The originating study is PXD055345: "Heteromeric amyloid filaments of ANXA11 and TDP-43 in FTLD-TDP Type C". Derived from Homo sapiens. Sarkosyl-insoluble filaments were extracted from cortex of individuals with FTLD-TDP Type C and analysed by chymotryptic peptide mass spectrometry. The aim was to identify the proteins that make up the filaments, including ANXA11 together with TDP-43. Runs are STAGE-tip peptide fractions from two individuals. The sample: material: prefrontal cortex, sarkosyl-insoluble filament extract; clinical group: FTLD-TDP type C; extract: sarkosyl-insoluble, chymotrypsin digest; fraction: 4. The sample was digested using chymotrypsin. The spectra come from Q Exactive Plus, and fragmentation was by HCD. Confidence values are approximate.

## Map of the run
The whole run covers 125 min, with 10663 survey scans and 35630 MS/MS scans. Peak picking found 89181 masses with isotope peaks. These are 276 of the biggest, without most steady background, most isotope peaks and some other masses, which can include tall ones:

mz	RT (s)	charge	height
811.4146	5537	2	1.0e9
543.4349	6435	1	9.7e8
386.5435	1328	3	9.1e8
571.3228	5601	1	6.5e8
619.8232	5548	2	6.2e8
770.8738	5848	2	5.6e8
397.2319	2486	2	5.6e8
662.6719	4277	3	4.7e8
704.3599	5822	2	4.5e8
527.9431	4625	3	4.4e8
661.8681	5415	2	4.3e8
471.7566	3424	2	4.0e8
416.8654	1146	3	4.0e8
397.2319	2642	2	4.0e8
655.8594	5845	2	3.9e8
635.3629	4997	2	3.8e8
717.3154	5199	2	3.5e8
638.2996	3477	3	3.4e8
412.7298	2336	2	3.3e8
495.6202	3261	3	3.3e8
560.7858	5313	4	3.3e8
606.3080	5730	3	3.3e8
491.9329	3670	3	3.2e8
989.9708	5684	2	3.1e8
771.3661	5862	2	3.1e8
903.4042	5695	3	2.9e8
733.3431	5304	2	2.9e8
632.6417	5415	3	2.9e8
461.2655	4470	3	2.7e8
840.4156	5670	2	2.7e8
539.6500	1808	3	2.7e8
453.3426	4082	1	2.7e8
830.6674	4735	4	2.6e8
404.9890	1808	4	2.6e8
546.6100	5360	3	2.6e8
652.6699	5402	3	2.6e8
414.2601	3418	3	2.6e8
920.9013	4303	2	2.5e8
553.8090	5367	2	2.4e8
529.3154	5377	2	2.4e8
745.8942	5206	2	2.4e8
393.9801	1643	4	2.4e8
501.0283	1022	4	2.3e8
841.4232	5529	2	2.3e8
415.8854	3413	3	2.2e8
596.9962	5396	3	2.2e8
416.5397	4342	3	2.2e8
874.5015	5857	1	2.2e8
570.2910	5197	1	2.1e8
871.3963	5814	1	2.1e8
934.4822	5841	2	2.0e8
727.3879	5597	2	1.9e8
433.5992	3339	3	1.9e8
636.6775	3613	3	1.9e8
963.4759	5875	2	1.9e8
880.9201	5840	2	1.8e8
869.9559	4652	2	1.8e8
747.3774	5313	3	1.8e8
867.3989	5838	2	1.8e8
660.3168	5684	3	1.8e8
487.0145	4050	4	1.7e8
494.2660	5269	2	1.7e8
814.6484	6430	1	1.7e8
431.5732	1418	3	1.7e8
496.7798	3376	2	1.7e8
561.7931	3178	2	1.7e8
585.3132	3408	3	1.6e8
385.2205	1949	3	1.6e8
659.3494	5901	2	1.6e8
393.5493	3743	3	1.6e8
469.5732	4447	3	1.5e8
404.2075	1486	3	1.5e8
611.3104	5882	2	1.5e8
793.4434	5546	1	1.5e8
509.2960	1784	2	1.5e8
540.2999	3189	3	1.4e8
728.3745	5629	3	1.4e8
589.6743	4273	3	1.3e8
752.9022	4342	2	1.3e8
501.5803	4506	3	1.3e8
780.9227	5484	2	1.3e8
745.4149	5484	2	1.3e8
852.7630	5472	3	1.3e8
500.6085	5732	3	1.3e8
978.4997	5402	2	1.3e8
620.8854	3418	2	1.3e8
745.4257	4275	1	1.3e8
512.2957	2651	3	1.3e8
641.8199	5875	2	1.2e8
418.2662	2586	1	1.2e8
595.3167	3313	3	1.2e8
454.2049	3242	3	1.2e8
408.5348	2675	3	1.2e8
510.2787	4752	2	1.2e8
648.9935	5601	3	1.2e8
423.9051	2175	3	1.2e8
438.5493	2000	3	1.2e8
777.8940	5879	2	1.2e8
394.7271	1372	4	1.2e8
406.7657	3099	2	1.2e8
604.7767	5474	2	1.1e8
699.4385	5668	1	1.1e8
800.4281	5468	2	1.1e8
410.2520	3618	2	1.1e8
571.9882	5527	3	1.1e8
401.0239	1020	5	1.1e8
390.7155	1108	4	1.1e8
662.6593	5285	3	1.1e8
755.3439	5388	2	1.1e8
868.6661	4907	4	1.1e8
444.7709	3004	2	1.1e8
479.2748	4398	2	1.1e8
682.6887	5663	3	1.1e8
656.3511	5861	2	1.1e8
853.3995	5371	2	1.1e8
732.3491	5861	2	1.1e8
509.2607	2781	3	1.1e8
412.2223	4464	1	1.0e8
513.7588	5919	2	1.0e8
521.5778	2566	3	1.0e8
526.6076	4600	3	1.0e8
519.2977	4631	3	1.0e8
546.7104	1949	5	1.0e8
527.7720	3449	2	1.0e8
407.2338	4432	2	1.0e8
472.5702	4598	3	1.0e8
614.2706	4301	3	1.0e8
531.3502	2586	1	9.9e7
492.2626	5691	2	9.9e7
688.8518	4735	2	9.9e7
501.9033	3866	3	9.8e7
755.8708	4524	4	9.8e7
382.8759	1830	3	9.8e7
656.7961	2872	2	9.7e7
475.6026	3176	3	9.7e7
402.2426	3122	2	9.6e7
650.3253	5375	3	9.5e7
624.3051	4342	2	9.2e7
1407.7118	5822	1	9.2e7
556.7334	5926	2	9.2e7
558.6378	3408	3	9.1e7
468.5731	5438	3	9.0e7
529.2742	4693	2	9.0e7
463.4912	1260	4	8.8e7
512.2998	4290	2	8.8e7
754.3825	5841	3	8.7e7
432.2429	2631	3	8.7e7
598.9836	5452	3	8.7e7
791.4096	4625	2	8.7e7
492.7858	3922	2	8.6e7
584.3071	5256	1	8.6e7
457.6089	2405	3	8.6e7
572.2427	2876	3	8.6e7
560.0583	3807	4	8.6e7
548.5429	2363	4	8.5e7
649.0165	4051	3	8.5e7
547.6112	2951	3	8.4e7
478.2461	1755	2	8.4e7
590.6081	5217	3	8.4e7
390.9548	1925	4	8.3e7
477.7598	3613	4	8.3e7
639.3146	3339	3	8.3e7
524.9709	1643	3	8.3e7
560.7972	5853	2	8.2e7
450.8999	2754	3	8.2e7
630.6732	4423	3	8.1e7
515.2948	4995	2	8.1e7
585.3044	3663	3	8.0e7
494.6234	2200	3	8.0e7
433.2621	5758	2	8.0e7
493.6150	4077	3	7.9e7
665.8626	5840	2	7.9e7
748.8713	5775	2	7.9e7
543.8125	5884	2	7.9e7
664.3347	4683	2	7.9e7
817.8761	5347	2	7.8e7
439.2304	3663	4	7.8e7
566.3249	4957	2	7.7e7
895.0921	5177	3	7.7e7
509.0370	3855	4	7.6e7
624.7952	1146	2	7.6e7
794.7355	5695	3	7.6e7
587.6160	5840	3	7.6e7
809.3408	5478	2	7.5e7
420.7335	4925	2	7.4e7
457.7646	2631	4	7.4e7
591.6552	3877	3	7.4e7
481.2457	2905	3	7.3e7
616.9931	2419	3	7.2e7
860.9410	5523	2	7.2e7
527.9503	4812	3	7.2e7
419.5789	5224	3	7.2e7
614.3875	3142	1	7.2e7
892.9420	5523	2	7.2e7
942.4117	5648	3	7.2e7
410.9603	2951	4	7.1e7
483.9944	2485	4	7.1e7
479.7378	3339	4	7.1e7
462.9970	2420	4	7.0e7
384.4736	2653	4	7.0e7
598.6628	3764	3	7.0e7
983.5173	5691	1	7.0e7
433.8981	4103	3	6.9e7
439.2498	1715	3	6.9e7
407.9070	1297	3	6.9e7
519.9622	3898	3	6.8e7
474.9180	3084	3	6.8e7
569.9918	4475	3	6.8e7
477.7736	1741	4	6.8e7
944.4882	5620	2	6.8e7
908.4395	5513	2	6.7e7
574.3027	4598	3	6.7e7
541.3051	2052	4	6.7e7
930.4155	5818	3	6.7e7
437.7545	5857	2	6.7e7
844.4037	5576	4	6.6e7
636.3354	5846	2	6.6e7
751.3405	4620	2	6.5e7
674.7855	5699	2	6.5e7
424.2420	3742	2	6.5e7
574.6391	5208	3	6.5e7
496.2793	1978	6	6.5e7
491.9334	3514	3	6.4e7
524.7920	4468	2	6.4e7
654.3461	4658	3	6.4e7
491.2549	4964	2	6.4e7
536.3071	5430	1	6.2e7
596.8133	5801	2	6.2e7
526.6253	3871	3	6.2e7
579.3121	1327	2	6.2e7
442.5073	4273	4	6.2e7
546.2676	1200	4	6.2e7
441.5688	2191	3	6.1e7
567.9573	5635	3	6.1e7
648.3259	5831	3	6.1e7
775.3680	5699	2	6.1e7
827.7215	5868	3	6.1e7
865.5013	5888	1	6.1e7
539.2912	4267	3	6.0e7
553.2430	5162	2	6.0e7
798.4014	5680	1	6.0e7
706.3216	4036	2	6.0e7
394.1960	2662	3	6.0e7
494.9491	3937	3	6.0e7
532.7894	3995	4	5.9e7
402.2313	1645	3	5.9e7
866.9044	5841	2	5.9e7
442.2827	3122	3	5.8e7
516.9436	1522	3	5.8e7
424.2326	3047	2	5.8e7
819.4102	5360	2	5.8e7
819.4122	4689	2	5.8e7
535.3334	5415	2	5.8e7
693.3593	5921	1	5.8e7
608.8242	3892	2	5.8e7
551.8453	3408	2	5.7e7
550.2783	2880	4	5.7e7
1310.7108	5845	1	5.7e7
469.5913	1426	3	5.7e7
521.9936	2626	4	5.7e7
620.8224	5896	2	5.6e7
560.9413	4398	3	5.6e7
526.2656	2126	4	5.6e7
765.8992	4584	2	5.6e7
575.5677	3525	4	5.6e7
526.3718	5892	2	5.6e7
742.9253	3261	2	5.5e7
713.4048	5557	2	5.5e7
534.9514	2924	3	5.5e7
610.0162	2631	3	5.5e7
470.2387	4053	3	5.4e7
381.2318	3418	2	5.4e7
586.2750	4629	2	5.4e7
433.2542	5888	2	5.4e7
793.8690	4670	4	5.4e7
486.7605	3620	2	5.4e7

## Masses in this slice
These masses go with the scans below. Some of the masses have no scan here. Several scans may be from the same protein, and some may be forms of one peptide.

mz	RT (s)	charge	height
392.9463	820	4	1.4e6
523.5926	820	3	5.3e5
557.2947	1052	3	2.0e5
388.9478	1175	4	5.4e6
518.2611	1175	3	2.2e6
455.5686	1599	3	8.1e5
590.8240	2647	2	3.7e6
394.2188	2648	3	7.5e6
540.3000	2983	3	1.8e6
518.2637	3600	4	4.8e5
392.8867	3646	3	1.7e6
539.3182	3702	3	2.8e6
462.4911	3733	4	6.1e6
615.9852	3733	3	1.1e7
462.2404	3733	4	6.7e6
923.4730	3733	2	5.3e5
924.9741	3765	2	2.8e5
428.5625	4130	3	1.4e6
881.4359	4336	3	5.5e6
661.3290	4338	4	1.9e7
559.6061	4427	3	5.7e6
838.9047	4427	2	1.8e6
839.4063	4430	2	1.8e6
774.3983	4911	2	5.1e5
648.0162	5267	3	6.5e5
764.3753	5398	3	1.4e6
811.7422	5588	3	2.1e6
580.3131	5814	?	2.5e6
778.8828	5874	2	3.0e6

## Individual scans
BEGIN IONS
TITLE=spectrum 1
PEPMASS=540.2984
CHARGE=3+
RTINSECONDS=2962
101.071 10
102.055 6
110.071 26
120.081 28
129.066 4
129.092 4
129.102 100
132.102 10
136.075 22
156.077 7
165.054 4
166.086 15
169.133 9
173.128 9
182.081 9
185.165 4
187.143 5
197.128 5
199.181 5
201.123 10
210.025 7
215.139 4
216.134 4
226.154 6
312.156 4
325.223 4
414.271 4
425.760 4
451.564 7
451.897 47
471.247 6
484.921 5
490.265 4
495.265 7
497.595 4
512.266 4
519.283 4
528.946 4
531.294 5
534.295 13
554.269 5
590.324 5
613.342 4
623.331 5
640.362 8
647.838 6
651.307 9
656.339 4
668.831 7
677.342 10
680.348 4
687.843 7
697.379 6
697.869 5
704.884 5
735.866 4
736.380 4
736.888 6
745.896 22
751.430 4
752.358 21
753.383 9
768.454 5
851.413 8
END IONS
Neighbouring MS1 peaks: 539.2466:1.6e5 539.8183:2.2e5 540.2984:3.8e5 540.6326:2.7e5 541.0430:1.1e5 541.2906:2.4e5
Assigned peaks: 132.10 y1 +L; 651.31 y6; 752.36 y7 +T; 851.41 y8 +V; 490.27 y9(2+) +K; 590.32 y11(2+) +LS; 647.84 y12(2+) +D; 697.38 y13(2+) +V; 745.90 y14(2+) +P; 226.15 b2 +KP; 325.22 b3 +V; 640.36 b6 +DLS; 768.45 b7 +K; 201.12 y2-H2O; 736.89 y14-H2O(2+); 623.33 b6-NH3; 751.43 b7-NH3; 425.76 b8-NH3(2+); 534.30 prec-H2O(3+); 312.16 int. PVD; 512.27 int. PVDLS
Leading candidate: KPVDLSKVTSKC(+57.02)GSL
Confidence: 99%

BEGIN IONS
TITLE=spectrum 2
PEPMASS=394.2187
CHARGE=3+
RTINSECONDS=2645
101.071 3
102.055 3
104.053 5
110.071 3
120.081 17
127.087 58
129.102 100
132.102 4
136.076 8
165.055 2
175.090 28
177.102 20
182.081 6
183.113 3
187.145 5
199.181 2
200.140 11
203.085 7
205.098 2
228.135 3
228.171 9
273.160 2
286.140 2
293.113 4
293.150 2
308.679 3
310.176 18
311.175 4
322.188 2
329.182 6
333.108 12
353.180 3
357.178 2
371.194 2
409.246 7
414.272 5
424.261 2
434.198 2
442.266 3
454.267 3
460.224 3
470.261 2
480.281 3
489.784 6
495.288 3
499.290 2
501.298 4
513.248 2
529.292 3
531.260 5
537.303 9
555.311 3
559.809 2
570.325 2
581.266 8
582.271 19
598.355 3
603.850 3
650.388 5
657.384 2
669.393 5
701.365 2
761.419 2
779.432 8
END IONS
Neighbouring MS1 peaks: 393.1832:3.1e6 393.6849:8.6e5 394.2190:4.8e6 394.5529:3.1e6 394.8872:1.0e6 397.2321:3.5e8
Assigned peaks: 182.08 y1 +Y; 310.18 y2 +K; 409.25 y3 +V; 480.28 y4 +A; 537.30 y5 +G; 650.39 y6 +I; 779.43 y7 +E; 454.27 y8(2+) +K; 489.78 y9(2+) +A; 555.31 y10(2+) +M; 203.09 b2 +AM; 531.26 b5 +AKE; 701.37 b7 +IG; 293.15 y2-NH3; 761.42 y7-H2O; 513.25 b5-H2O; 175.09 a2; 228.14 int. GAV; 329.18 int. AKE; 371.19 int. EIGA; 442.27 int. AKEI; 460.22 int. MAKE; 102.06 imm E; 104.05 imm M; 136.08 imm Y
Leading candidate: AMAKEIGAVKY
Confidence: 99%

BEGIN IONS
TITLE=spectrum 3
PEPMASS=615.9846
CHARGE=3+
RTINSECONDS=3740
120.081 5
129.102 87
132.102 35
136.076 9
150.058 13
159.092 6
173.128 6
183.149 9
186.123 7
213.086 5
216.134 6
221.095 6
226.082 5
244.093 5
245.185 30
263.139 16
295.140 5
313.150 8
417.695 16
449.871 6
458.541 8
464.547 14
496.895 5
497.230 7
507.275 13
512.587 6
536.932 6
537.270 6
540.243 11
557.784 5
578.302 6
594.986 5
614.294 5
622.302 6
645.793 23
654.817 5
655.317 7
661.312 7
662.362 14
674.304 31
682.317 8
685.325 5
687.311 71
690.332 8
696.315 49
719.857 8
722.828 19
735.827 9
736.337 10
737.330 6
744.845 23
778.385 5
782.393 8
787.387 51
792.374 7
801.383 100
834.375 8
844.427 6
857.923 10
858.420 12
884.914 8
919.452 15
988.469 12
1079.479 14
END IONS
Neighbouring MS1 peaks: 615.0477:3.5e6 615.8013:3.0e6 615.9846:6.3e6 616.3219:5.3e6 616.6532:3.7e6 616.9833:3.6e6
Assigned peaks: 132.10 y1 +L; 245.19 y2 +I; 782.39 b6; 919.45 b7 +H; 1079.48 b8 +C(+57.02); 540.24 b8(2+); 645.79 b10(2+) +PN; 696.32 b11(2+) +T; 744.85 b12(2+) +P; 801.38 b13(2+) +I; 857.92 b14(2+) +I; 687.31 b11-H2O(2+); 792.37 b13-H2O(2+); 295.14 int. PNT-H2O; 313.15 int. PNT; 136.08 imm Y; 858.42 b14(2+) isotope
Leading candidate: YPEVRHHC(+57.02)PNTPIIL
Confidence: 99%

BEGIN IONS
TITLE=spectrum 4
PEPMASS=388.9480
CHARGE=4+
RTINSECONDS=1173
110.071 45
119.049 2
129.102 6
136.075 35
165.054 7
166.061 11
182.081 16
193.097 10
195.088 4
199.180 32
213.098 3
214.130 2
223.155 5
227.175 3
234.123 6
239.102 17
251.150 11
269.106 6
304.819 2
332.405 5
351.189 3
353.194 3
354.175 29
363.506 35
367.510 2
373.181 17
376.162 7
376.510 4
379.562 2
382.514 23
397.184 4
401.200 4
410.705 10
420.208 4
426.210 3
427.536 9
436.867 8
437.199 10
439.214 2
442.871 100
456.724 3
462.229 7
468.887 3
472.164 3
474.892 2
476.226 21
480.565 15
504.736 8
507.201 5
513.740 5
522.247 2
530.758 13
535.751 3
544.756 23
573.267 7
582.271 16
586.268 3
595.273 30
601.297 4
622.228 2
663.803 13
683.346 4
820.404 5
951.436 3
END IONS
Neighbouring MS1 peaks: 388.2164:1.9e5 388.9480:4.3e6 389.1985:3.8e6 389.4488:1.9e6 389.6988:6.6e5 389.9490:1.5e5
Assigned peaks: 182.08 y1 +Y; 239.10 y2 +G; 376.16 y3 +H; 507.20 y4 +M; 622.23 y5 +D; 595.27 y10(2+); 397.18 y10(3+); 663.80 y11(2+) +H; 442.87 y11(3+); 332.41 y11(4+); 480.57 y12(3+) +I; 227.18 b2 +II; 586.27 y10-H2O(2+); 199.18 a2; 195.09 int. HG; 214.13 int. GR; 223.16 int. IH-CO; 251.15 int. IH; 269.11 int. MH; 351.19 int. HGR; 110.07 imm H; 136.08 imm Y
Leading candidate: IIHGRPEKDMHGY
Confidence: 99%

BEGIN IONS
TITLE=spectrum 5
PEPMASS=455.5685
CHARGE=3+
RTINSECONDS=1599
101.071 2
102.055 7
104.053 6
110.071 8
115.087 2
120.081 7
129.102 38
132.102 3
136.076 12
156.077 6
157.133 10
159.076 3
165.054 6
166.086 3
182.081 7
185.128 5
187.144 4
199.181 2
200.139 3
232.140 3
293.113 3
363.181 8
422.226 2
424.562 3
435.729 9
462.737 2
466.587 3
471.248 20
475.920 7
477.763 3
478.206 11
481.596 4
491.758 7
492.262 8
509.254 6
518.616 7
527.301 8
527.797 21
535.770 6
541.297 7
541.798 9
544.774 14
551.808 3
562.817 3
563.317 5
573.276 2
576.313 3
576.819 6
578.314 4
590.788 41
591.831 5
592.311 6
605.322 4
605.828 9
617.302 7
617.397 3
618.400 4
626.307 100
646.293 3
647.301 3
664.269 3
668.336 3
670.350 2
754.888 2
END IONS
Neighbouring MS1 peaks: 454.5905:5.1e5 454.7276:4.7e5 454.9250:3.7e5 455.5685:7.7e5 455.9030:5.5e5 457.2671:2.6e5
Assigned peaks: 182.08 y1 +Y; 590.79 y9(2+); 626.31 y10(2+) +A; 185.13 b2 +IA; 592.31 b10(2+); 293.11 y2-H2O; 617.30 y10-H2O(2+); 157.13 a2; 159.08 int. AS; 101.07 imm Q; 102.06 imm E; 136.08 imm Y
Leading candidate: IASNRQRLDEY
Confidence: 98%

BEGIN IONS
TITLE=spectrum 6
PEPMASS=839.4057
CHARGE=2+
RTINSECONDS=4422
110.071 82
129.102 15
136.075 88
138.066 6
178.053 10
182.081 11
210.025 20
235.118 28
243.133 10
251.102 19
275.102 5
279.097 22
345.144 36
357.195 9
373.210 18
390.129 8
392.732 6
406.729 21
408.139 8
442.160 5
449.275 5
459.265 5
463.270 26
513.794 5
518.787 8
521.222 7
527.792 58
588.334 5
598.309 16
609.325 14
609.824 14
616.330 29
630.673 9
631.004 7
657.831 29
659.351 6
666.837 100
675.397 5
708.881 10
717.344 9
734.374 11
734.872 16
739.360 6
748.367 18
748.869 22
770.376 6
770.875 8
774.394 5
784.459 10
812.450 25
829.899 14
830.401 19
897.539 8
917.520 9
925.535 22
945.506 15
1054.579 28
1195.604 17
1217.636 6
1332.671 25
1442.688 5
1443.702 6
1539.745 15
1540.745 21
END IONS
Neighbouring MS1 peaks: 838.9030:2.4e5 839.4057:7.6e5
Assigned peaks: 182.08 y1 +Y; 345.14 y2 +Y; 1442.69 y12; 1539.75 y13 +P; 770.38 y13(2+); 235.12 b2 +HP; 616.33 b6; 357.20 b7(2+) +P; 812.45 b8 +V; 406.73 b8(2+); 925.54 b9 +L; 463.27 b9(2+); 1054.58 b10 +E; 527.79 b10(2+); 1217.64 b11 +Y; 609.33 b11(2+); 1332.67 b12 +D; 666.84 b12(2+); 748.37 b13(2+) +Y; 442.16 y3-H2O; 373.21 b3-H2O; 518.79 b10-H2O(2+); 657.83 b12-H2O(2+); 739.36 b13-H2O(2+); 588.33 a6; 784.46 a8; 897.54 a9; 829.90 prec-H2O(2+); 243.13 int. LE; 251.10 int. YD-CO; 279.10 int. YD; 390.13 int. EYD-H2O; 408.14 int. EYD; 521.22 int. LEYD; 717.34 int. PVLEYD; 110.07 imm H; 136.08 imm Y; 609.82 b11(2+) isotope; 748.87 b13(2+) isotope; 770.88 y13(2+) isotope; 830.40 prec-H2O(2+) isotope; 1443.70 y12 isotope; 1540.75 y13 isotope
Leading candidate: HPRGPAPVLEYDYY via the M+1 peak
Confidence: 99%

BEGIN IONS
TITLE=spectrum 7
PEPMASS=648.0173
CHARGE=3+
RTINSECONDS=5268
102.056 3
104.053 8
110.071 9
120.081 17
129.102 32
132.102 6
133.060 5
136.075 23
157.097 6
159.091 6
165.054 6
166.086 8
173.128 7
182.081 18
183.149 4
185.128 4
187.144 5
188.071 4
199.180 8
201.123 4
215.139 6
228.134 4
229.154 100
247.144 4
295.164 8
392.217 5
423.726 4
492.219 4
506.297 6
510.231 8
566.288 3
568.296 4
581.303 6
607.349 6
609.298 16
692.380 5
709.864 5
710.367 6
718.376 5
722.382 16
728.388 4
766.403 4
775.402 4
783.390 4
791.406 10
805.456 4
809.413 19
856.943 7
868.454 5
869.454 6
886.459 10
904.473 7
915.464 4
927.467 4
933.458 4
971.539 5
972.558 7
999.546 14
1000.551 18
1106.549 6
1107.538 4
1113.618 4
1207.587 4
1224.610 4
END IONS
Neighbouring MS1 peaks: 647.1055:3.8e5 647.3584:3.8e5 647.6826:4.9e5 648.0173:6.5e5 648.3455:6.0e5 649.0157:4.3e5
Assigned peaks: 132.10 y1 +L; 229.15 y2 +P; 392.22 y3 +Y; 157.10 b2 +GV; 510.23 b5 +ESH; 609.30 b6 +V; 722.38 b7 +L; 809.41 b8 +S; 1106.55 b11 +PAE; 1207.59 b12 +T; 856.94 b16(2+); 492.22 b5-H2O; 791.41 b8-H2O; 709.86 b14-H2O(2+); 766.40 b15-H2O(2+); 129.10 a2; 581.30 a6; 173.13 int. LS-CO; 187.14 int. TL-CO; 201.12 int. LS; 215.14 int. TL; 506.30 int. KTLY; 102.06 imm E; 110.07 imm H; 136.08 imm Y; 710.37 b14-H2O(2+) isotope
Leading candidate: GVESHVLSPAETKTLYPL via the M+1 peak
Confidence: 99%

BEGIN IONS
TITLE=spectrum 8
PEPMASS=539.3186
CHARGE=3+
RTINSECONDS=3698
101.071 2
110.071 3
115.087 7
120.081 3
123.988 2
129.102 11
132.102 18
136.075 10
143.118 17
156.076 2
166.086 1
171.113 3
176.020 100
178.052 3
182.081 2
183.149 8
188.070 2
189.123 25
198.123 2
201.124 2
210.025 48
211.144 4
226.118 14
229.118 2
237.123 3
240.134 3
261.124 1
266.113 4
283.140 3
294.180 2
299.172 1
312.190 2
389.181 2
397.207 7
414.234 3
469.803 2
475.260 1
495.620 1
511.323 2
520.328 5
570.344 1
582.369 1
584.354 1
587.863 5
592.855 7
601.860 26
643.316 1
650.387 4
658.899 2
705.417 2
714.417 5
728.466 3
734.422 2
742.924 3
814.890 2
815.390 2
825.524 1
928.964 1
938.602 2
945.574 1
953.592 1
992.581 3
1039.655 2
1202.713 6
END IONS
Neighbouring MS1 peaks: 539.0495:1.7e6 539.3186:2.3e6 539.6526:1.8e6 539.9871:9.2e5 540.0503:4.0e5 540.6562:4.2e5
Assigned peaks: 132.10 y1 +L; 189.12 y2 +G; 414.23 y4 +PQ; 728.47 b6; 825.52 b7 +P; 938.60 b8 +I; 469.80 b8(2+); 1039.66 b9 +T; 520.33 b9(2+); 1202.71 b10 +Y; 601.86 b10(2+); 650.39 b11(2+) +P; 714.42 b12(2+) +Q; 742.92 b13(2+) +G; 171.11 y2-H2O; 299.17 y3-H2O; 397.21 y4-NH3; 240.13 b2-H2O; 511.32 b9-H2O(2+); 592.86 b10-H2O(2+); 705.42 b12-H2O(2+); 283.14 int. PQG; 294.18 int. LTP-H2O; 312.19 int. LTP; 389.18 int. YPQ; 101.07 imm Q; 136.08 imm Y
Leading candidate: KEKKLTPITYPQGL
Confidence: 99%

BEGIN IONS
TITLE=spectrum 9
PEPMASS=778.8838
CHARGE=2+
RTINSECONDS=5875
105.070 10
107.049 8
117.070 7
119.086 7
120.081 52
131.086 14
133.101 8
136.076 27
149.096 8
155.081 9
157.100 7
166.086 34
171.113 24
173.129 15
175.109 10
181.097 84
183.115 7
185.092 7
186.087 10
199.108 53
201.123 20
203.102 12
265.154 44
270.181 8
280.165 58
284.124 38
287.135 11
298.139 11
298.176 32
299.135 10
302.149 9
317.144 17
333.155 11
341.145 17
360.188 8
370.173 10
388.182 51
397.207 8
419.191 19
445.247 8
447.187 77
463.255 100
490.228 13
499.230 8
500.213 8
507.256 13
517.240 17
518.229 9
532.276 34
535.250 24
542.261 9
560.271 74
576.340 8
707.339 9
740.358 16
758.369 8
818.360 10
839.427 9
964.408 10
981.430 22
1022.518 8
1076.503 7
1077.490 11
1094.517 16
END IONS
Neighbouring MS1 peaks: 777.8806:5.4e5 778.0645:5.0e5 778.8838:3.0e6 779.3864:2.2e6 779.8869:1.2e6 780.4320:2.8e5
Assigned peaks: 166.09 y1 +F; 265.15 y2 +V; 463.26 y4 +PT; 576.34 y5 +I; 1022.52 y9; 203.10 b2 +TT; 317.14 b3 +N; 388.18 b4 +A; 535.25 b5 +F; 818.36 b8 +PGE; 981.43 b9 +Y; 1094.52 b10 +I; 445.25 y4-H2O; 185.09 b2-H2O; 299.14 b3-H2O; 370.17 b4-H2O; 517.24 b5-H2O; 518.23 b5-NH3; 964.41 b9-NH3; 1076.50 b10-H2O; 1077.49 b10-NH3; 175.11 a2; 360.19 a4; 507.26 a5; 280.17 int. PTV-H2O; 284.12 int. PGE; 287.14 int. TNA; 298.18 int. PTV; 302.15 int. FPG; 333.16 int. NAF; 447.19 int. PGEY; 560.27 int. PGEYI; 120.08 imm F; 136.08 imm Y
Leading candidate: TTNAFPGEYIPTVF
Confidence: 99%

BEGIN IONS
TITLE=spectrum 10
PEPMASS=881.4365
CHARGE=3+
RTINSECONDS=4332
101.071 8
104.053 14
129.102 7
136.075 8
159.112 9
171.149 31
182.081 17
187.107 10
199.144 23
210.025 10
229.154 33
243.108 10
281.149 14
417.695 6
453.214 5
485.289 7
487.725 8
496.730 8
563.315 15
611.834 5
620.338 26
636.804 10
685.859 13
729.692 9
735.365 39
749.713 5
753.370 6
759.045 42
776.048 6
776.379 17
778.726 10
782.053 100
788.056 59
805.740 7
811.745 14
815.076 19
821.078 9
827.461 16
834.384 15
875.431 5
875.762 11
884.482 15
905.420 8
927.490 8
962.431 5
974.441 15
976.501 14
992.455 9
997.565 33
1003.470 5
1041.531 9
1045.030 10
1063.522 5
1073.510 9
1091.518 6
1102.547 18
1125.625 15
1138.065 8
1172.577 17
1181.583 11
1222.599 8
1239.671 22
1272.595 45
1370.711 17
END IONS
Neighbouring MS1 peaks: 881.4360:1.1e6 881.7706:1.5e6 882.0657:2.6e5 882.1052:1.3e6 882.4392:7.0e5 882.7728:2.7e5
Assigned peaks: 182.08 y1 +Y; 281.15 y2 +V; 962.43 y8; 1272.60 y11 +PNV; 636.80 y11(2+); 199.14 b2 +VV; 827.46 b7; 884.48 b8 +G; 997.57 b9 +I; 1125.63 b10 +Q; 563.32 b10(2+); 1239.67 b11 +N; 620.34 b11(2+); 1370.71 b12 +M; 685.86 b12(2+); 976.50 b17(2+); 1045.03 b18(2+) +H; 1102.55 b19(2+) +D; 1138.07 b20(2+) +A; 1181.58 b21(2+) +S; 1172.58 b21-H2O(2+); 171.15 a2; 875.43 prec-H2O(3+); 875.76 prec-NH3(3+); 159.11 int. SV-CO; 187.11 int. SV; 243.11 int. QN; 101.07 imm Q; 104.05 imm M; 136.08 imm Y
Leading candidate: VVTERIEGIQNMPNVRDHDASVY
Confidence: 99%

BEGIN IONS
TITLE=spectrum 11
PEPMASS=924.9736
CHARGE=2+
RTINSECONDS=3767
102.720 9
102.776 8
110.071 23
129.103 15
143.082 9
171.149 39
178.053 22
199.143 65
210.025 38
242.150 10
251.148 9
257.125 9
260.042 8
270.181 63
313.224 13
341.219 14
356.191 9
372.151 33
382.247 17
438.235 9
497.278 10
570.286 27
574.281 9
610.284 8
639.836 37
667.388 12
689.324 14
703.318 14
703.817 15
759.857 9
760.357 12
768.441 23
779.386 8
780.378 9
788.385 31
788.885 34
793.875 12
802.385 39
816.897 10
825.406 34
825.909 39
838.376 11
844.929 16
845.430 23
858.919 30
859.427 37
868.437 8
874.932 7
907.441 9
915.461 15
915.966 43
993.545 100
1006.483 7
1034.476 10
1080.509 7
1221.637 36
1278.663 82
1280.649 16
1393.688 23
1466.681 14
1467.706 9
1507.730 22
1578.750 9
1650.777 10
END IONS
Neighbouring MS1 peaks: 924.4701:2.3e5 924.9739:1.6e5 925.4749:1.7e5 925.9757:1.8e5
Assigned peaks: nothing assigned
Leading candidate: unidentified

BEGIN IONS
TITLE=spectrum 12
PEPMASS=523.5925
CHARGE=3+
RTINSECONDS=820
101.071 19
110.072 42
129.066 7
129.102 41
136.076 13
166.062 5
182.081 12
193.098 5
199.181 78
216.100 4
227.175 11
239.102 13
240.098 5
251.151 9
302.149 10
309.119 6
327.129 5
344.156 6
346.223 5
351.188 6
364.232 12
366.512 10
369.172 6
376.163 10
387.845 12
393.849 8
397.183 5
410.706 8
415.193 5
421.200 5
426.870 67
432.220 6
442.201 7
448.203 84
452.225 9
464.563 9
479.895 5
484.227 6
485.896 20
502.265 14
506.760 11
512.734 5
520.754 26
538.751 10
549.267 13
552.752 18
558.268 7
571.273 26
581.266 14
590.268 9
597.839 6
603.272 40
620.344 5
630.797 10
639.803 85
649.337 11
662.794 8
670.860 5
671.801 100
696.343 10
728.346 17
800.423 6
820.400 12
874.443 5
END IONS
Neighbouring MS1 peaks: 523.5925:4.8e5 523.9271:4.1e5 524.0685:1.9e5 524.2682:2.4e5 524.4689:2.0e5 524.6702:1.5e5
Against scan 4, this peptide measures about 15.99 Da heavier. Shared peaks include scan 4's b2, y1, y2 and y3. Shifted by that mass, divided by the ion's charge: that scan's y10(2+) to 603.27, y11(2+) to 671.80, y11(3+) to 448.20, y12(3+) to 485.90.
Assigned peaks: 182.08 y1 +Y; 239.10 y2 +G; 376.16 y3 +H; 603.27 y10(2+); 671.80 y11(2+) +H; 448.20 y11(3+); 728.35 y12(2+) +I; 485.90 y12(3+); 227.18 b2 +II; 364.23 b3 +H; 571.27 y10-CH4SO(2+); 639.80 y11-CH4SO(2+); 662.79 y11-H2O(2+); 696.34 y12-CH4SO(2+); 346.22 b3-H2O; 199.18 a2; 351.19 int. HGR; 110.07 imm H; 136.08 imm Y
Leading candidate: IIHGRPEKDM(+15.99)HGY
Confidence: 99%

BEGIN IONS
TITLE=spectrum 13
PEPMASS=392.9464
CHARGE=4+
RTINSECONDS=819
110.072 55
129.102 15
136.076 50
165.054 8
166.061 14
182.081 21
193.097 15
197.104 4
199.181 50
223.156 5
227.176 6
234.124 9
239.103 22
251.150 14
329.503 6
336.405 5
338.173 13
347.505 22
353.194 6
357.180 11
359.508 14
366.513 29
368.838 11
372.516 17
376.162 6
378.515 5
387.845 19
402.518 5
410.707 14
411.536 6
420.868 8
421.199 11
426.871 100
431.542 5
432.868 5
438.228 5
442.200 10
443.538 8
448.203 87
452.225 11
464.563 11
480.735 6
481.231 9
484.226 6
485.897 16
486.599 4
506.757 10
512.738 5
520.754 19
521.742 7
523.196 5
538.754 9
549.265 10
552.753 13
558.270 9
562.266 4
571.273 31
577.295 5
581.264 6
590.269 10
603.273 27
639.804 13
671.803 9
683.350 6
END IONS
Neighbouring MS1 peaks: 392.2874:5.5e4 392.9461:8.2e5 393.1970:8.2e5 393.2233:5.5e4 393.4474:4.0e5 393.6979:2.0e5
The same neutral mass as scan 12, at another charge and at about the same time. Recurring here: that scan's b2, y1, y2, y3, y10(2+), y11(2+), y11(3+) and y12(3+).
Assigned peaks: 182.08 y1 +Y; 239.10 y2 +G; 376.16 y3 +H; 523.20 y4 +M(+15.99); 603.27 y10(2+); 402.52 y10(3+); 671.80 y11(2+) +H; 448.20 y11(3+); 336.41 y11(4+); 485.90 y12(3+) +I; 227.18 b2 +II; 571.27 y10-CH4SO(2+); 639.80 y11-CH4SO(2+); 199.18 a2; 110.07 imm H; 136.08 imm Y
Leading candidate: IIHGRPEKDM(+15.99)HGY
Confidence: 99%

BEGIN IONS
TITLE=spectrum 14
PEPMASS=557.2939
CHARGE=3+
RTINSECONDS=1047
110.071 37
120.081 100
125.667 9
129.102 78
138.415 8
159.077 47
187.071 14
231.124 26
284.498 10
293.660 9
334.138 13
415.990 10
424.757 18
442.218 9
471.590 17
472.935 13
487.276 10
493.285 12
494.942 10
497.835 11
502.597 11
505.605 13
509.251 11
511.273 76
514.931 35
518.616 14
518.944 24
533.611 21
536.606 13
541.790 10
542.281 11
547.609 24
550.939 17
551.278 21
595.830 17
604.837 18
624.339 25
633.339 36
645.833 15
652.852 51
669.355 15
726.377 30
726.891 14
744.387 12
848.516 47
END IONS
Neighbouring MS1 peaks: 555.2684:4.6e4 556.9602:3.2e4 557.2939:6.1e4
Assigned peaks: nothing assigned
Leading candidate: unknown

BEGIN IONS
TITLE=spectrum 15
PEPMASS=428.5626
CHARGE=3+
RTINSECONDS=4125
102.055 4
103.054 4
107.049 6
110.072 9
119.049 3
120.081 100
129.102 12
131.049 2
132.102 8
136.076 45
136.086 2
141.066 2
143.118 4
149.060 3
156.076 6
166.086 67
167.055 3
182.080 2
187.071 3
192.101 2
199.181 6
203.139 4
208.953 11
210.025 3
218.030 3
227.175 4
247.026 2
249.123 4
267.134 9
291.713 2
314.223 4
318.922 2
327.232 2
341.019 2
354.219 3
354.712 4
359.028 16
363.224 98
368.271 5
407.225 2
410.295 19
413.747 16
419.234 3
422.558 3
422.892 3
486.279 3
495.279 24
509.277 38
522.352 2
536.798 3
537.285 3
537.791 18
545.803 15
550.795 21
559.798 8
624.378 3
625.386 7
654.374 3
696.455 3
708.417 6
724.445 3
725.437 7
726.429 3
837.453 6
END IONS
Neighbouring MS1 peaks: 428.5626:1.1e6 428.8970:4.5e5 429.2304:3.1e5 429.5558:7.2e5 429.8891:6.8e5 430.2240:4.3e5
Assigned peaks: 166.09 y1 +F; 267.13 y2 +T; 725.44 b6; 363.22 b6(2+); 509.28 b8(2+) +EY; 559.80 b9(2+) +T; 249.12 y2-H2O; 522.35 b4-NH3; 708.42 b6-NH3; 354.22 b6-H2O(2+); 354.71 b6-NH3(2+); 837.45 b7-NH3; 419.23 b7-NH3(2+); 550.80 b9-H2O(2+); 422.56 prec-H2O(3+); 187.07 int. AD; 199.18 int. LL-CO; 227.18 int. LL; 102.06 imm E; 120.08 imm F; 136.08 imm Y; 422.89 prec-H2O(3+) isotope
Leading candidate: RRLLADEYTF
Confidence: 90%

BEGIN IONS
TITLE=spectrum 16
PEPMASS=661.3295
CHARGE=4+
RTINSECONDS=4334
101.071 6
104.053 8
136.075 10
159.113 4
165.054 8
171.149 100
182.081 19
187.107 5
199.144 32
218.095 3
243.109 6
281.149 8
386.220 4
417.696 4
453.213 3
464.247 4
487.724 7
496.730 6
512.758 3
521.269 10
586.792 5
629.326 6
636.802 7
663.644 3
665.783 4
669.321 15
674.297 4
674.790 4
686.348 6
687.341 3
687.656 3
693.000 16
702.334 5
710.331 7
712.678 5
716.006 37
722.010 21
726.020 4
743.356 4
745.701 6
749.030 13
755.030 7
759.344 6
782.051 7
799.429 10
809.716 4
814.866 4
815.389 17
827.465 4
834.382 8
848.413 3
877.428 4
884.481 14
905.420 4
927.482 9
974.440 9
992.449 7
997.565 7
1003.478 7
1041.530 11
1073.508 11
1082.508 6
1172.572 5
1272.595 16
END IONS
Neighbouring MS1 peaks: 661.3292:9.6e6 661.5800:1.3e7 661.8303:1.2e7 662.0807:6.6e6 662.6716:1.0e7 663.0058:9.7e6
The same neutral mass as scan 10, in a different charge state and at about the same time. The peaks in common include that scan's b2, b7, b8, b9, y1, y2, y11 and y11(2+).
Assigned peaks: 182.08 y1 +Y; 281.15 y2 +V; 1272.60 y11; 636.80 y11(2+); 759.34 y13(2+) +NM; 815.39 y21(3+); 848.41 y22(3+) +V; 199.14 b2 +VV; 827.47 b7; 884.48 b8 +G; 997.57 b9 +I; 814.87 y14-NH3(2+); 1172.57 b21-H2O(2+); 171.15 a2; 159.11 int. SV-CO; 187.11 int. SV; 243.11 int. QN; 101.07 imm Q; 104.05 imm M; 136.08 imm Y
Leading candidate: VVTERIEGIQNMPNVRDHDASVY
Confidence: 90%

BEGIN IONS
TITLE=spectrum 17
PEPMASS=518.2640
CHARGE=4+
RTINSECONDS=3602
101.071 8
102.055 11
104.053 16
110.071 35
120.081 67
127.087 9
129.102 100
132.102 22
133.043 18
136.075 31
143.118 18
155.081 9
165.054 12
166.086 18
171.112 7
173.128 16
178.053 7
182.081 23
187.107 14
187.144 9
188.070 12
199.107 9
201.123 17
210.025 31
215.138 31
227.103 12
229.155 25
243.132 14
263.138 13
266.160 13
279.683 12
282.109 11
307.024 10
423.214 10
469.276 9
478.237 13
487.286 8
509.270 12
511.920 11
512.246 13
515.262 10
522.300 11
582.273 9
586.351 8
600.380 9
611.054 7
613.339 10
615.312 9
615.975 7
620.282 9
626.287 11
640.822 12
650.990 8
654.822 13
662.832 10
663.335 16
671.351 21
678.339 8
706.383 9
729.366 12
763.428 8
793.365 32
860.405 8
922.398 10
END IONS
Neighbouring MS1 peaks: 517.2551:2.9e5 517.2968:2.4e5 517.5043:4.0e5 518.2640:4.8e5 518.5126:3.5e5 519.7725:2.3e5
Assigned peaks: 132.10 y1 +L; 229.16 y2 +P; 706.38 y6; 423.21 y11(3+); 662.83 y12(2+) +G; 171.11 b2 +GI; 487.29 b5 +KST; 586.35 b6 +V; 515.26 b10(2+); 469.28 b5-H2O; 729.37 b7-NH3; 143.12 a2; 478.24 int. PDHK; 102.06 imm E; 110.07 imm H; 120.08 imm F; 133.04 imm C(cam); 663.34 y12(2+) isotope
Leading candidate: GIKSTVC(+57.02)GPESFTPDHKPL
Confidence: 99%

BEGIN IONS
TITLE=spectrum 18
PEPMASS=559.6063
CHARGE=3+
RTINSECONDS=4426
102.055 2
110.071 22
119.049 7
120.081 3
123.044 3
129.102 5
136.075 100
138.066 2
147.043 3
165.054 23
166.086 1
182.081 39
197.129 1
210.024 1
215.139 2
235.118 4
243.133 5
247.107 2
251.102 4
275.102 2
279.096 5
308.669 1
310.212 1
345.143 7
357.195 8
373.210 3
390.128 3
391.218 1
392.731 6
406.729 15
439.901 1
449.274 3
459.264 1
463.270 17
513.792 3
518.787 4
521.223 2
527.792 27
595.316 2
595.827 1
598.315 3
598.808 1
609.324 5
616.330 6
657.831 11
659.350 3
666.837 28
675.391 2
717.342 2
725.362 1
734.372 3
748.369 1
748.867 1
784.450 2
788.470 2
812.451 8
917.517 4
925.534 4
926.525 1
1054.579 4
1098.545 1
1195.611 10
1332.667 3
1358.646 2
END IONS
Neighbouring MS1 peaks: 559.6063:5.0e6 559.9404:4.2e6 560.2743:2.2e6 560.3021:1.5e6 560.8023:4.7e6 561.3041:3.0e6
Assigned peaks: 182.08 y1 +Y; 345.14 y2 +Y; 235.12 b2 +HP; 391.22 b3 +R; 616.33 b6 +GPA; 308.67 b6(2+); 357.20 b7(2+) +P; 812.45 b8 +V; 406.73 b8(2+); 925.53 b9 +L; 463.27 b9(2+); 1054.58 b10 +E; 527.79 b10(2+); 609.32 b11(2+) +Y; 1332.67 b12 +D; 666.84 b12(2+); 748.37 b13(2+) +Y; 373.21 b3-H2O; 598.32 b6-H2O; 518.79 b10-H2O(2+); 657.83 b12-H2O(2+); 197.13 int. PV; 215.14 int. LE-CO; 243.13 int. LE; 251.10 int. YD-CO; 279.10 int. YD; 310.21 int. PVL; 521.22 int. LEYD; 717.34 int. PVLEYD; 102.06 imm E; 110.07 imm H; 136.08 imm Y; 748.87 b13(2+) isotope
Leading candidate: HPRGPAPVLEYDYY
Confidence: 99%

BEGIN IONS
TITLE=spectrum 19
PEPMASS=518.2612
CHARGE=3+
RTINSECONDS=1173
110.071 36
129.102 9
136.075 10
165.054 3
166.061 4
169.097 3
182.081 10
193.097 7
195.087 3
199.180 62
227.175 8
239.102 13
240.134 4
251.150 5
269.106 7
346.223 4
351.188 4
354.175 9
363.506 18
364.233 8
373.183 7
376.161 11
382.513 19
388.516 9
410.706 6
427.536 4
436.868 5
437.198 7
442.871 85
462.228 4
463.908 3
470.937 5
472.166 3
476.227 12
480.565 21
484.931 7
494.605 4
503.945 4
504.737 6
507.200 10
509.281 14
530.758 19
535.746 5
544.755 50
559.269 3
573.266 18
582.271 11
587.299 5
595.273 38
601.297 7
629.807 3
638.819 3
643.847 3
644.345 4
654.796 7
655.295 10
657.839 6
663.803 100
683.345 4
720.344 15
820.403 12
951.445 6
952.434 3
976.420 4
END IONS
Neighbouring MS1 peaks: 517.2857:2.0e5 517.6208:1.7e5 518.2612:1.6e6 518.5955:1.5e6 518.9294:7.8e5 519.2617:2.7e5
The same neutral mass as scan 4, at another charge and at about the same time. Recurring here: scan 4's y1, y2, y3, y4, y10(2+), y11(2+), y11(3+) and y12(3+).
Assigned peaks: 182.08 y1 +Y; 239.10 y2 +G; 376.16 y3 +H; 507.20 y4 +M; 976.42 y8; 595.27 y10(2+) +GR; 663.80 y11(2+) +H; 442.87 y11(3+); 720.34 y12(2+) +I; 480.57 y12(3+); 227.18 b2 +II; 364.23 b3 +H; 657.84 b11(2+); 654.80 y11-H2O(2+); 655.30 y11-NH3(2+); 346.22 b3-H2O; 199.18 a2; 195.09 int. HG; 251.15 int. IH; 269.11 int. MH; 351.19 int. HGR; 110.07 imm H; 136.08 imm Y
Leading candidate: IIHGRPEKDMHGY
Confidence: 99%

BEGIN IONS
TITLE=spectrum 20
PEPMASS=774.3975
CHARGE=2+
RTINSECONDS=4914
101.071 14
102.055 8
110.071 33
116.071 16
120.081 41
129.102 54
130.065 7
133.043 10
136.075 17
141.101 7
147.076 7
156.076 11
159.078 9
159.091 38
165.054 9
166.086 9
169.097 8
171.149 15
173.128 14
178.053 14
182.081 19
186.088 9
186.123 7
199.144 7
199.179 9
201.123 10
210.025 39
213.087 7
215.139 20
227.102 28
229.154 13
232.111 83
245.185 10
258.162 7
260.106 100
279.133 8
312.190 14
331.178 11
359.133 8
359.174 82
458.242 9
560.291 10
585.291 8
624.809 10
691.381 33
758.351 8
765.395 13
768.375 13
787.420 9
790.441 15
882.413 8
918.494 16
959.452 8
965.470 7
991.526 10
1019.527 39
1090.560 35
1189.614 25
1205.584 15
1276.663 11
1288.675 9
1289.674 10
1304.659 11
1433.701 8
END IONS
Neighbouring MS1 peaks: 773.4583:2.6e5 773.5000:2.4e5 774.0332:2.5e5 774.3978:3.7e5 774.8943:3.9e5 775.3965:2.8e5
Assigned peaks: 245.19 y2 +LL; 691.38 y6; 790.44 y7 +V; 918.49 y9 +GA; 1090.56 y11 +GD; 1189.61 y12 +V; 1288.68 y13 +V; 260.11 b2 +C(+57.02)V; 359.17 b3 +V; 458.24 b4 +V; 758.35 b8; 133.04 a1; 232.11 a2; 331.18 a3; 765.40 prec-H2O(2+); 1289.67 y13 isotope
Leading candidate: C(+57.02)VVVGDGAVGKTC(+57.02)LL
Confidence: 99%

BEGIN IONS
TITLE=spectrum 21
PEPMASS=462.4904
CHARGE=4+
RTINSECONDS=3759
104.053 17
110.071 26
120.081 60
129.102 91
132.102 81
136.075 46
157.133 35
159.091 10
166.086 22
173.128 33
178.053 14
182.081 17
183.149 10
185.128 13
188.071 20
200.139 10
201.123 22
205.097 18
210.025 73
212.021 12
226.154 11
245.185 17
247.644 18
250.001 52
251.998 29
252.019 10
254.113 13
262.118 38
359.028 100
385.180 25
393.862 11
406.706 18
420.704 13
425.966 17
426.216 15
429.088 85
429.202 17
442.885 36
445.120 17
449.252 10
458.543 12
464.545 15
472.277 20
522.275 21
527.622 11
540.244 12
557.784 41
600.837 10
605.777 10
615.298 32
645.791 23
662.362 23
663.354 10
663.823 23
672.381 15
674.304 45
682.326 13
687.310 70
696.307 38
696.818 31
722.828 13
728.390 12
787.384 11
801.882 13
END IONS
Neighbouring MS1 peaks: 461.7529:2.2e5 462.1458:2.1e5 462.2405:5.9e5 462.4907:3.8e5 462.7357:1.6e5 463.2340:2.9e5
Assigned peaks: 132.10 y1 +L; 245.19 y2 +I; 540.24 b8(2+); 645.79 b10(2+) +PN; 464.55 b11(3+) +T; 687.31 b11-H2O(2+); 110.07 imm H; 136.08 imm Y
Leading candidate: YPEVRHHC(+57.02)PNTPIIL via the M+1 peak
Confidence: 90%

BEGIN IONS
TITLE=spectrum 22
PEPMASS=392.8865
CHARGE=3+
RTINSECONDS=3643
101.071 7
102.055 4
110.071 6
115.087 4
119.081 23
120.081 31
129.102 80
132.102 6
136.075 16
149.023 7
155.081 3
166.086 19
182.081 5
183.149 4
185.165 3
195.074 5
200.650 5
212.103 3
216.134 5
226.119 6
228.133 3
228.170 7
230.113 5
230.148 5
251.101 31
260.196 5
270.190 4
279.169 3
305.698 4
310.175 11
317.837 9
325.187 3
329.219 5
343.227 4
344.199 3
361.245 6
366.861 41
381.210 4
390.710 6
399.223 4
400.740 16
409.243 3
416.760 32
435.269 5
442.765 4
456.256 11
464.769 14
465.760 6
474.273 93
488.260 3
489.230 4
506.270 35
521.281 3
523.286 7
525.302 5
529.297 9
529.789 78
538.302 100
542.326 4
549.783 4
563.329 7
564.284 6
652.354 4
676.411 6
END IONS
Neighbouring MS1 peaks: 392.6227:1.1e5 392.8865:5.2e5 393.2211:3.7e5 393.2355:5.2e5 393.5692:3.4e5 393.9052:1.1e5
Assigned peaks: 166.09 y1 +F; 279.17 y2 +L; 435.27 y3 +R; 563.33 y4 +Q; 676.41 y5 +L; 416.76 y6(2+) +R; 474.27 y7(2+) +D; 538.30 y8(2+) +Q; 230.11 b2 +TQ; 465.76 y7-NH3(2+); 529.30 y8-H2O(2+); 529.79 y8-NH3(2+); 212.10 b2-H2O; 270.19 int. RL; 101.07 imm Q; 120.08 imm F
Leading candidate: TQDRLQRLF
Confidence: 99%

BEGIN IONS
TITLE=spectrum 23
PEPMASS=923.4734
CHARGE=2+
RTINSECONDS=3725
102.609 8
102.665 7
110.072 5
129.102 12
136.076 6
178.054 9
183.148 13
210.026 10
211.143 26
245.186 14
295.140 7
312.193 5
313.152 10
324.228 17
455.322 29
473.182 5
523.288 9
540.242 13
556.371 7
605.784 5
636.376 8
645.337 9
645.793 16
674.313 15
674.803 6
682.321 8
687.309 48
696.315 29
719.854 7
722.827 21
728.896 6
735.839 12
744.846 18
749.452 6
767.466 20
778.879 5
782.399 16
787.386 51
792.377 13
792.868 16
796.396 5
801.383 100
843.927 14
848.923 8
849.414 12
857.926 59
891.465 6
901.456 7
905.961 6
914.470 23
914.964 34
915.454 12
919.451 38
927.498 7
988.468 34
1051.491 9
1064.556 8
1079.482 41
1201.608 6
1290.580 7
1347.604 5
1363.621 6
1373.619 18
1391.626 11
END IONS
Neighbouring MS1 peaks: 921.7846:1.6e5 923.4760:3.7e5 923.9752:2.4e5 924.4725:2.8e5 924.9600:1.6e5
The same neutral mass as scan 3, at another charge and at about the same time. Shared peaks include that scan's b8, b8(2+), b10(2+), b11(2+), b12(2+), b13(2+), b14(2+) and y2.
Assigned peaks: 245.19 y2 +IL; 455.32 y4 +PI; 556.37 y5 +T; 767.47 y7 +PN; 927.50 y8 +C(+57.02); 1064.56 y9 +H; 1201.61 y10 +H; 728.90 y12(2+) +VR; 645.34 b5; 782.40 b6 +H; 919.45 b7 +H; 1079.48 b8 +C(+57.02); 540.24 b8(2+); 1290.58 b10 +PN; 645.79 b10(2+); 1391.63 b11 +T; 696.32 b11(2+); 744.85 b12(2+) +P; 801.38 b13(2+) +I; 857.93 b14(2+) +I; 749.45 y7-H2O; 1373.62 b11-H2O; 687.31 b11-H2O(2+); 735.84 b12-H2O(2+); 792.38 b13-H2O(2+); 792.87 b13-NH3(2+); 848.92 b14-H2O(2+); 849.41 b14-NH3(2+); 1051.49 a8; 914.47 prec-H2O(2+); 914.96 prec-NH3(2+); 183.15 int. PI-CO; 211.14 int. PI; 295.14 int. PNT-H2O; 312.19 int. TPI; 313.15 int. PNT; 324.23 int. PII; 473.18 int. C(+57.02)PNT; 523.29 int. PNTPI; 636.38 int. PNTPII; 110.07 imm H; 136.08 imm Y
Leading candidate: YPEVRHHC(+57.02)PNTPIIL
Confidence: 99%

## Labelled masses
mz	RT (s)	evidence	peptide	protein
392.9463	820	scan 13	IIHGRPEKDM(+15.99)HGY	SARDH
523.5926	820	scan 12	IIHGRPEKDM(+15.99)HGY	SARDH
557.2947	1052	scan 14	unassigned	-
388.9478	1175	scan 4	IIHGRPEKDMHGY	SARDH
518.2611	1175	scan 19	IIHGRPEKDMHGY	SARDH
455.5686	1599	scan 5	IASNRQRLDEY	SARDH
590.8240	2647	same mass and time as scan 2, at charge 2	AMAKEIGAVKY	RAC1
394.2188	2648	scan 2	AMAKEIGAVKY	RAC1
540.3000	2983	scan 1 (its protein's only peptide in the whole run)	KPVDLSKVTSKC(+57.02)GSL	MAPT (rests on one peptide)
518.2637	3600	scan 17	GIKSTVC(+57.02)GPESFTPDHKPL	SARDH
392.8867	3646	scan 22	TQDRLQRLF	MYO18A
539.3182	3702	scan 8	KEKKLTPITYPQGL	RAC1
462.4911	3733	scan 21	YPEVRHHC(+57.02)PNTPIIL via the M+1 peak	RAC1
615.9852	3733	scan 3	YPEVRHHC(+57.02)PNTPIIL	RAC1
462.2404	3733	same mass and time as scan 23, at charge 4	YPEVRHHC(+57.02)PNTPIIL	RAC1
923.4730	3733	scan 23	YPEVRHHC(+57.02)PNTPIIL	RAC1
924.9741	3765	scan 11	unassigned	-
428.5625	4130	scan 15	RRLLADEYTF	SARDH
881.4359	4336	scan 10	VVTERIEGIQNMPNVRDHDASVY	SARDH
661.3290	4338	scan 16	VVTERIEGIQNMPNVRDHDASVY	SARDH
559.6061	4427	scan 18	HPRGPAPVLEYDYY	SARDH
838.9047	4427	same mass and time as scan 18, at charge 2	HPRGPAPVLEYDYY	SARDH
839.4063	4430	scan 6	HPRGPAPVLEYDYY via the M+1 peak	SARDH
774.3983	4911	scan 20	C(+57.02)VVVGDGAVGKTC(+57.02)LL	RAC1 (or a close relative)
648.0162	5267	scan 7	GVESHVLSPAETKTLYPL via the M+1 peak	SARDH
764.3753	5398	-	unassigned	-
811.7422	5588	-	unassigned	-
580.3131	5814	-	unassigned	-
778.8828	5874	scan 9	TTNAFPGEYIPTVF	RAC1 (or a close relative)

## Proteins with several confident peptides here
- Scans 2, 3, 8, 9, 20, 21 and 23: 5 peptides of Ras-related C3 botulinum toxin substrate 1 (RAC1, P63000). These scans cover residues 6-20, 24-37, 98-112 and 130-154 of its 192 residues. 2 of the peptides could also come from a close relative.
- Scans 4, 5, 6, 7, 10, 12, 13, 15, 16, 17, 18 and 19: 7 peptides of Sarcosine dehydrogenase, mitochondrial (SARDH, Q9UL12). These scans cover residues 155-165, 176-193, 296-318, 375-393, 428-440, 512-525 and 539-548 of its 918 residues.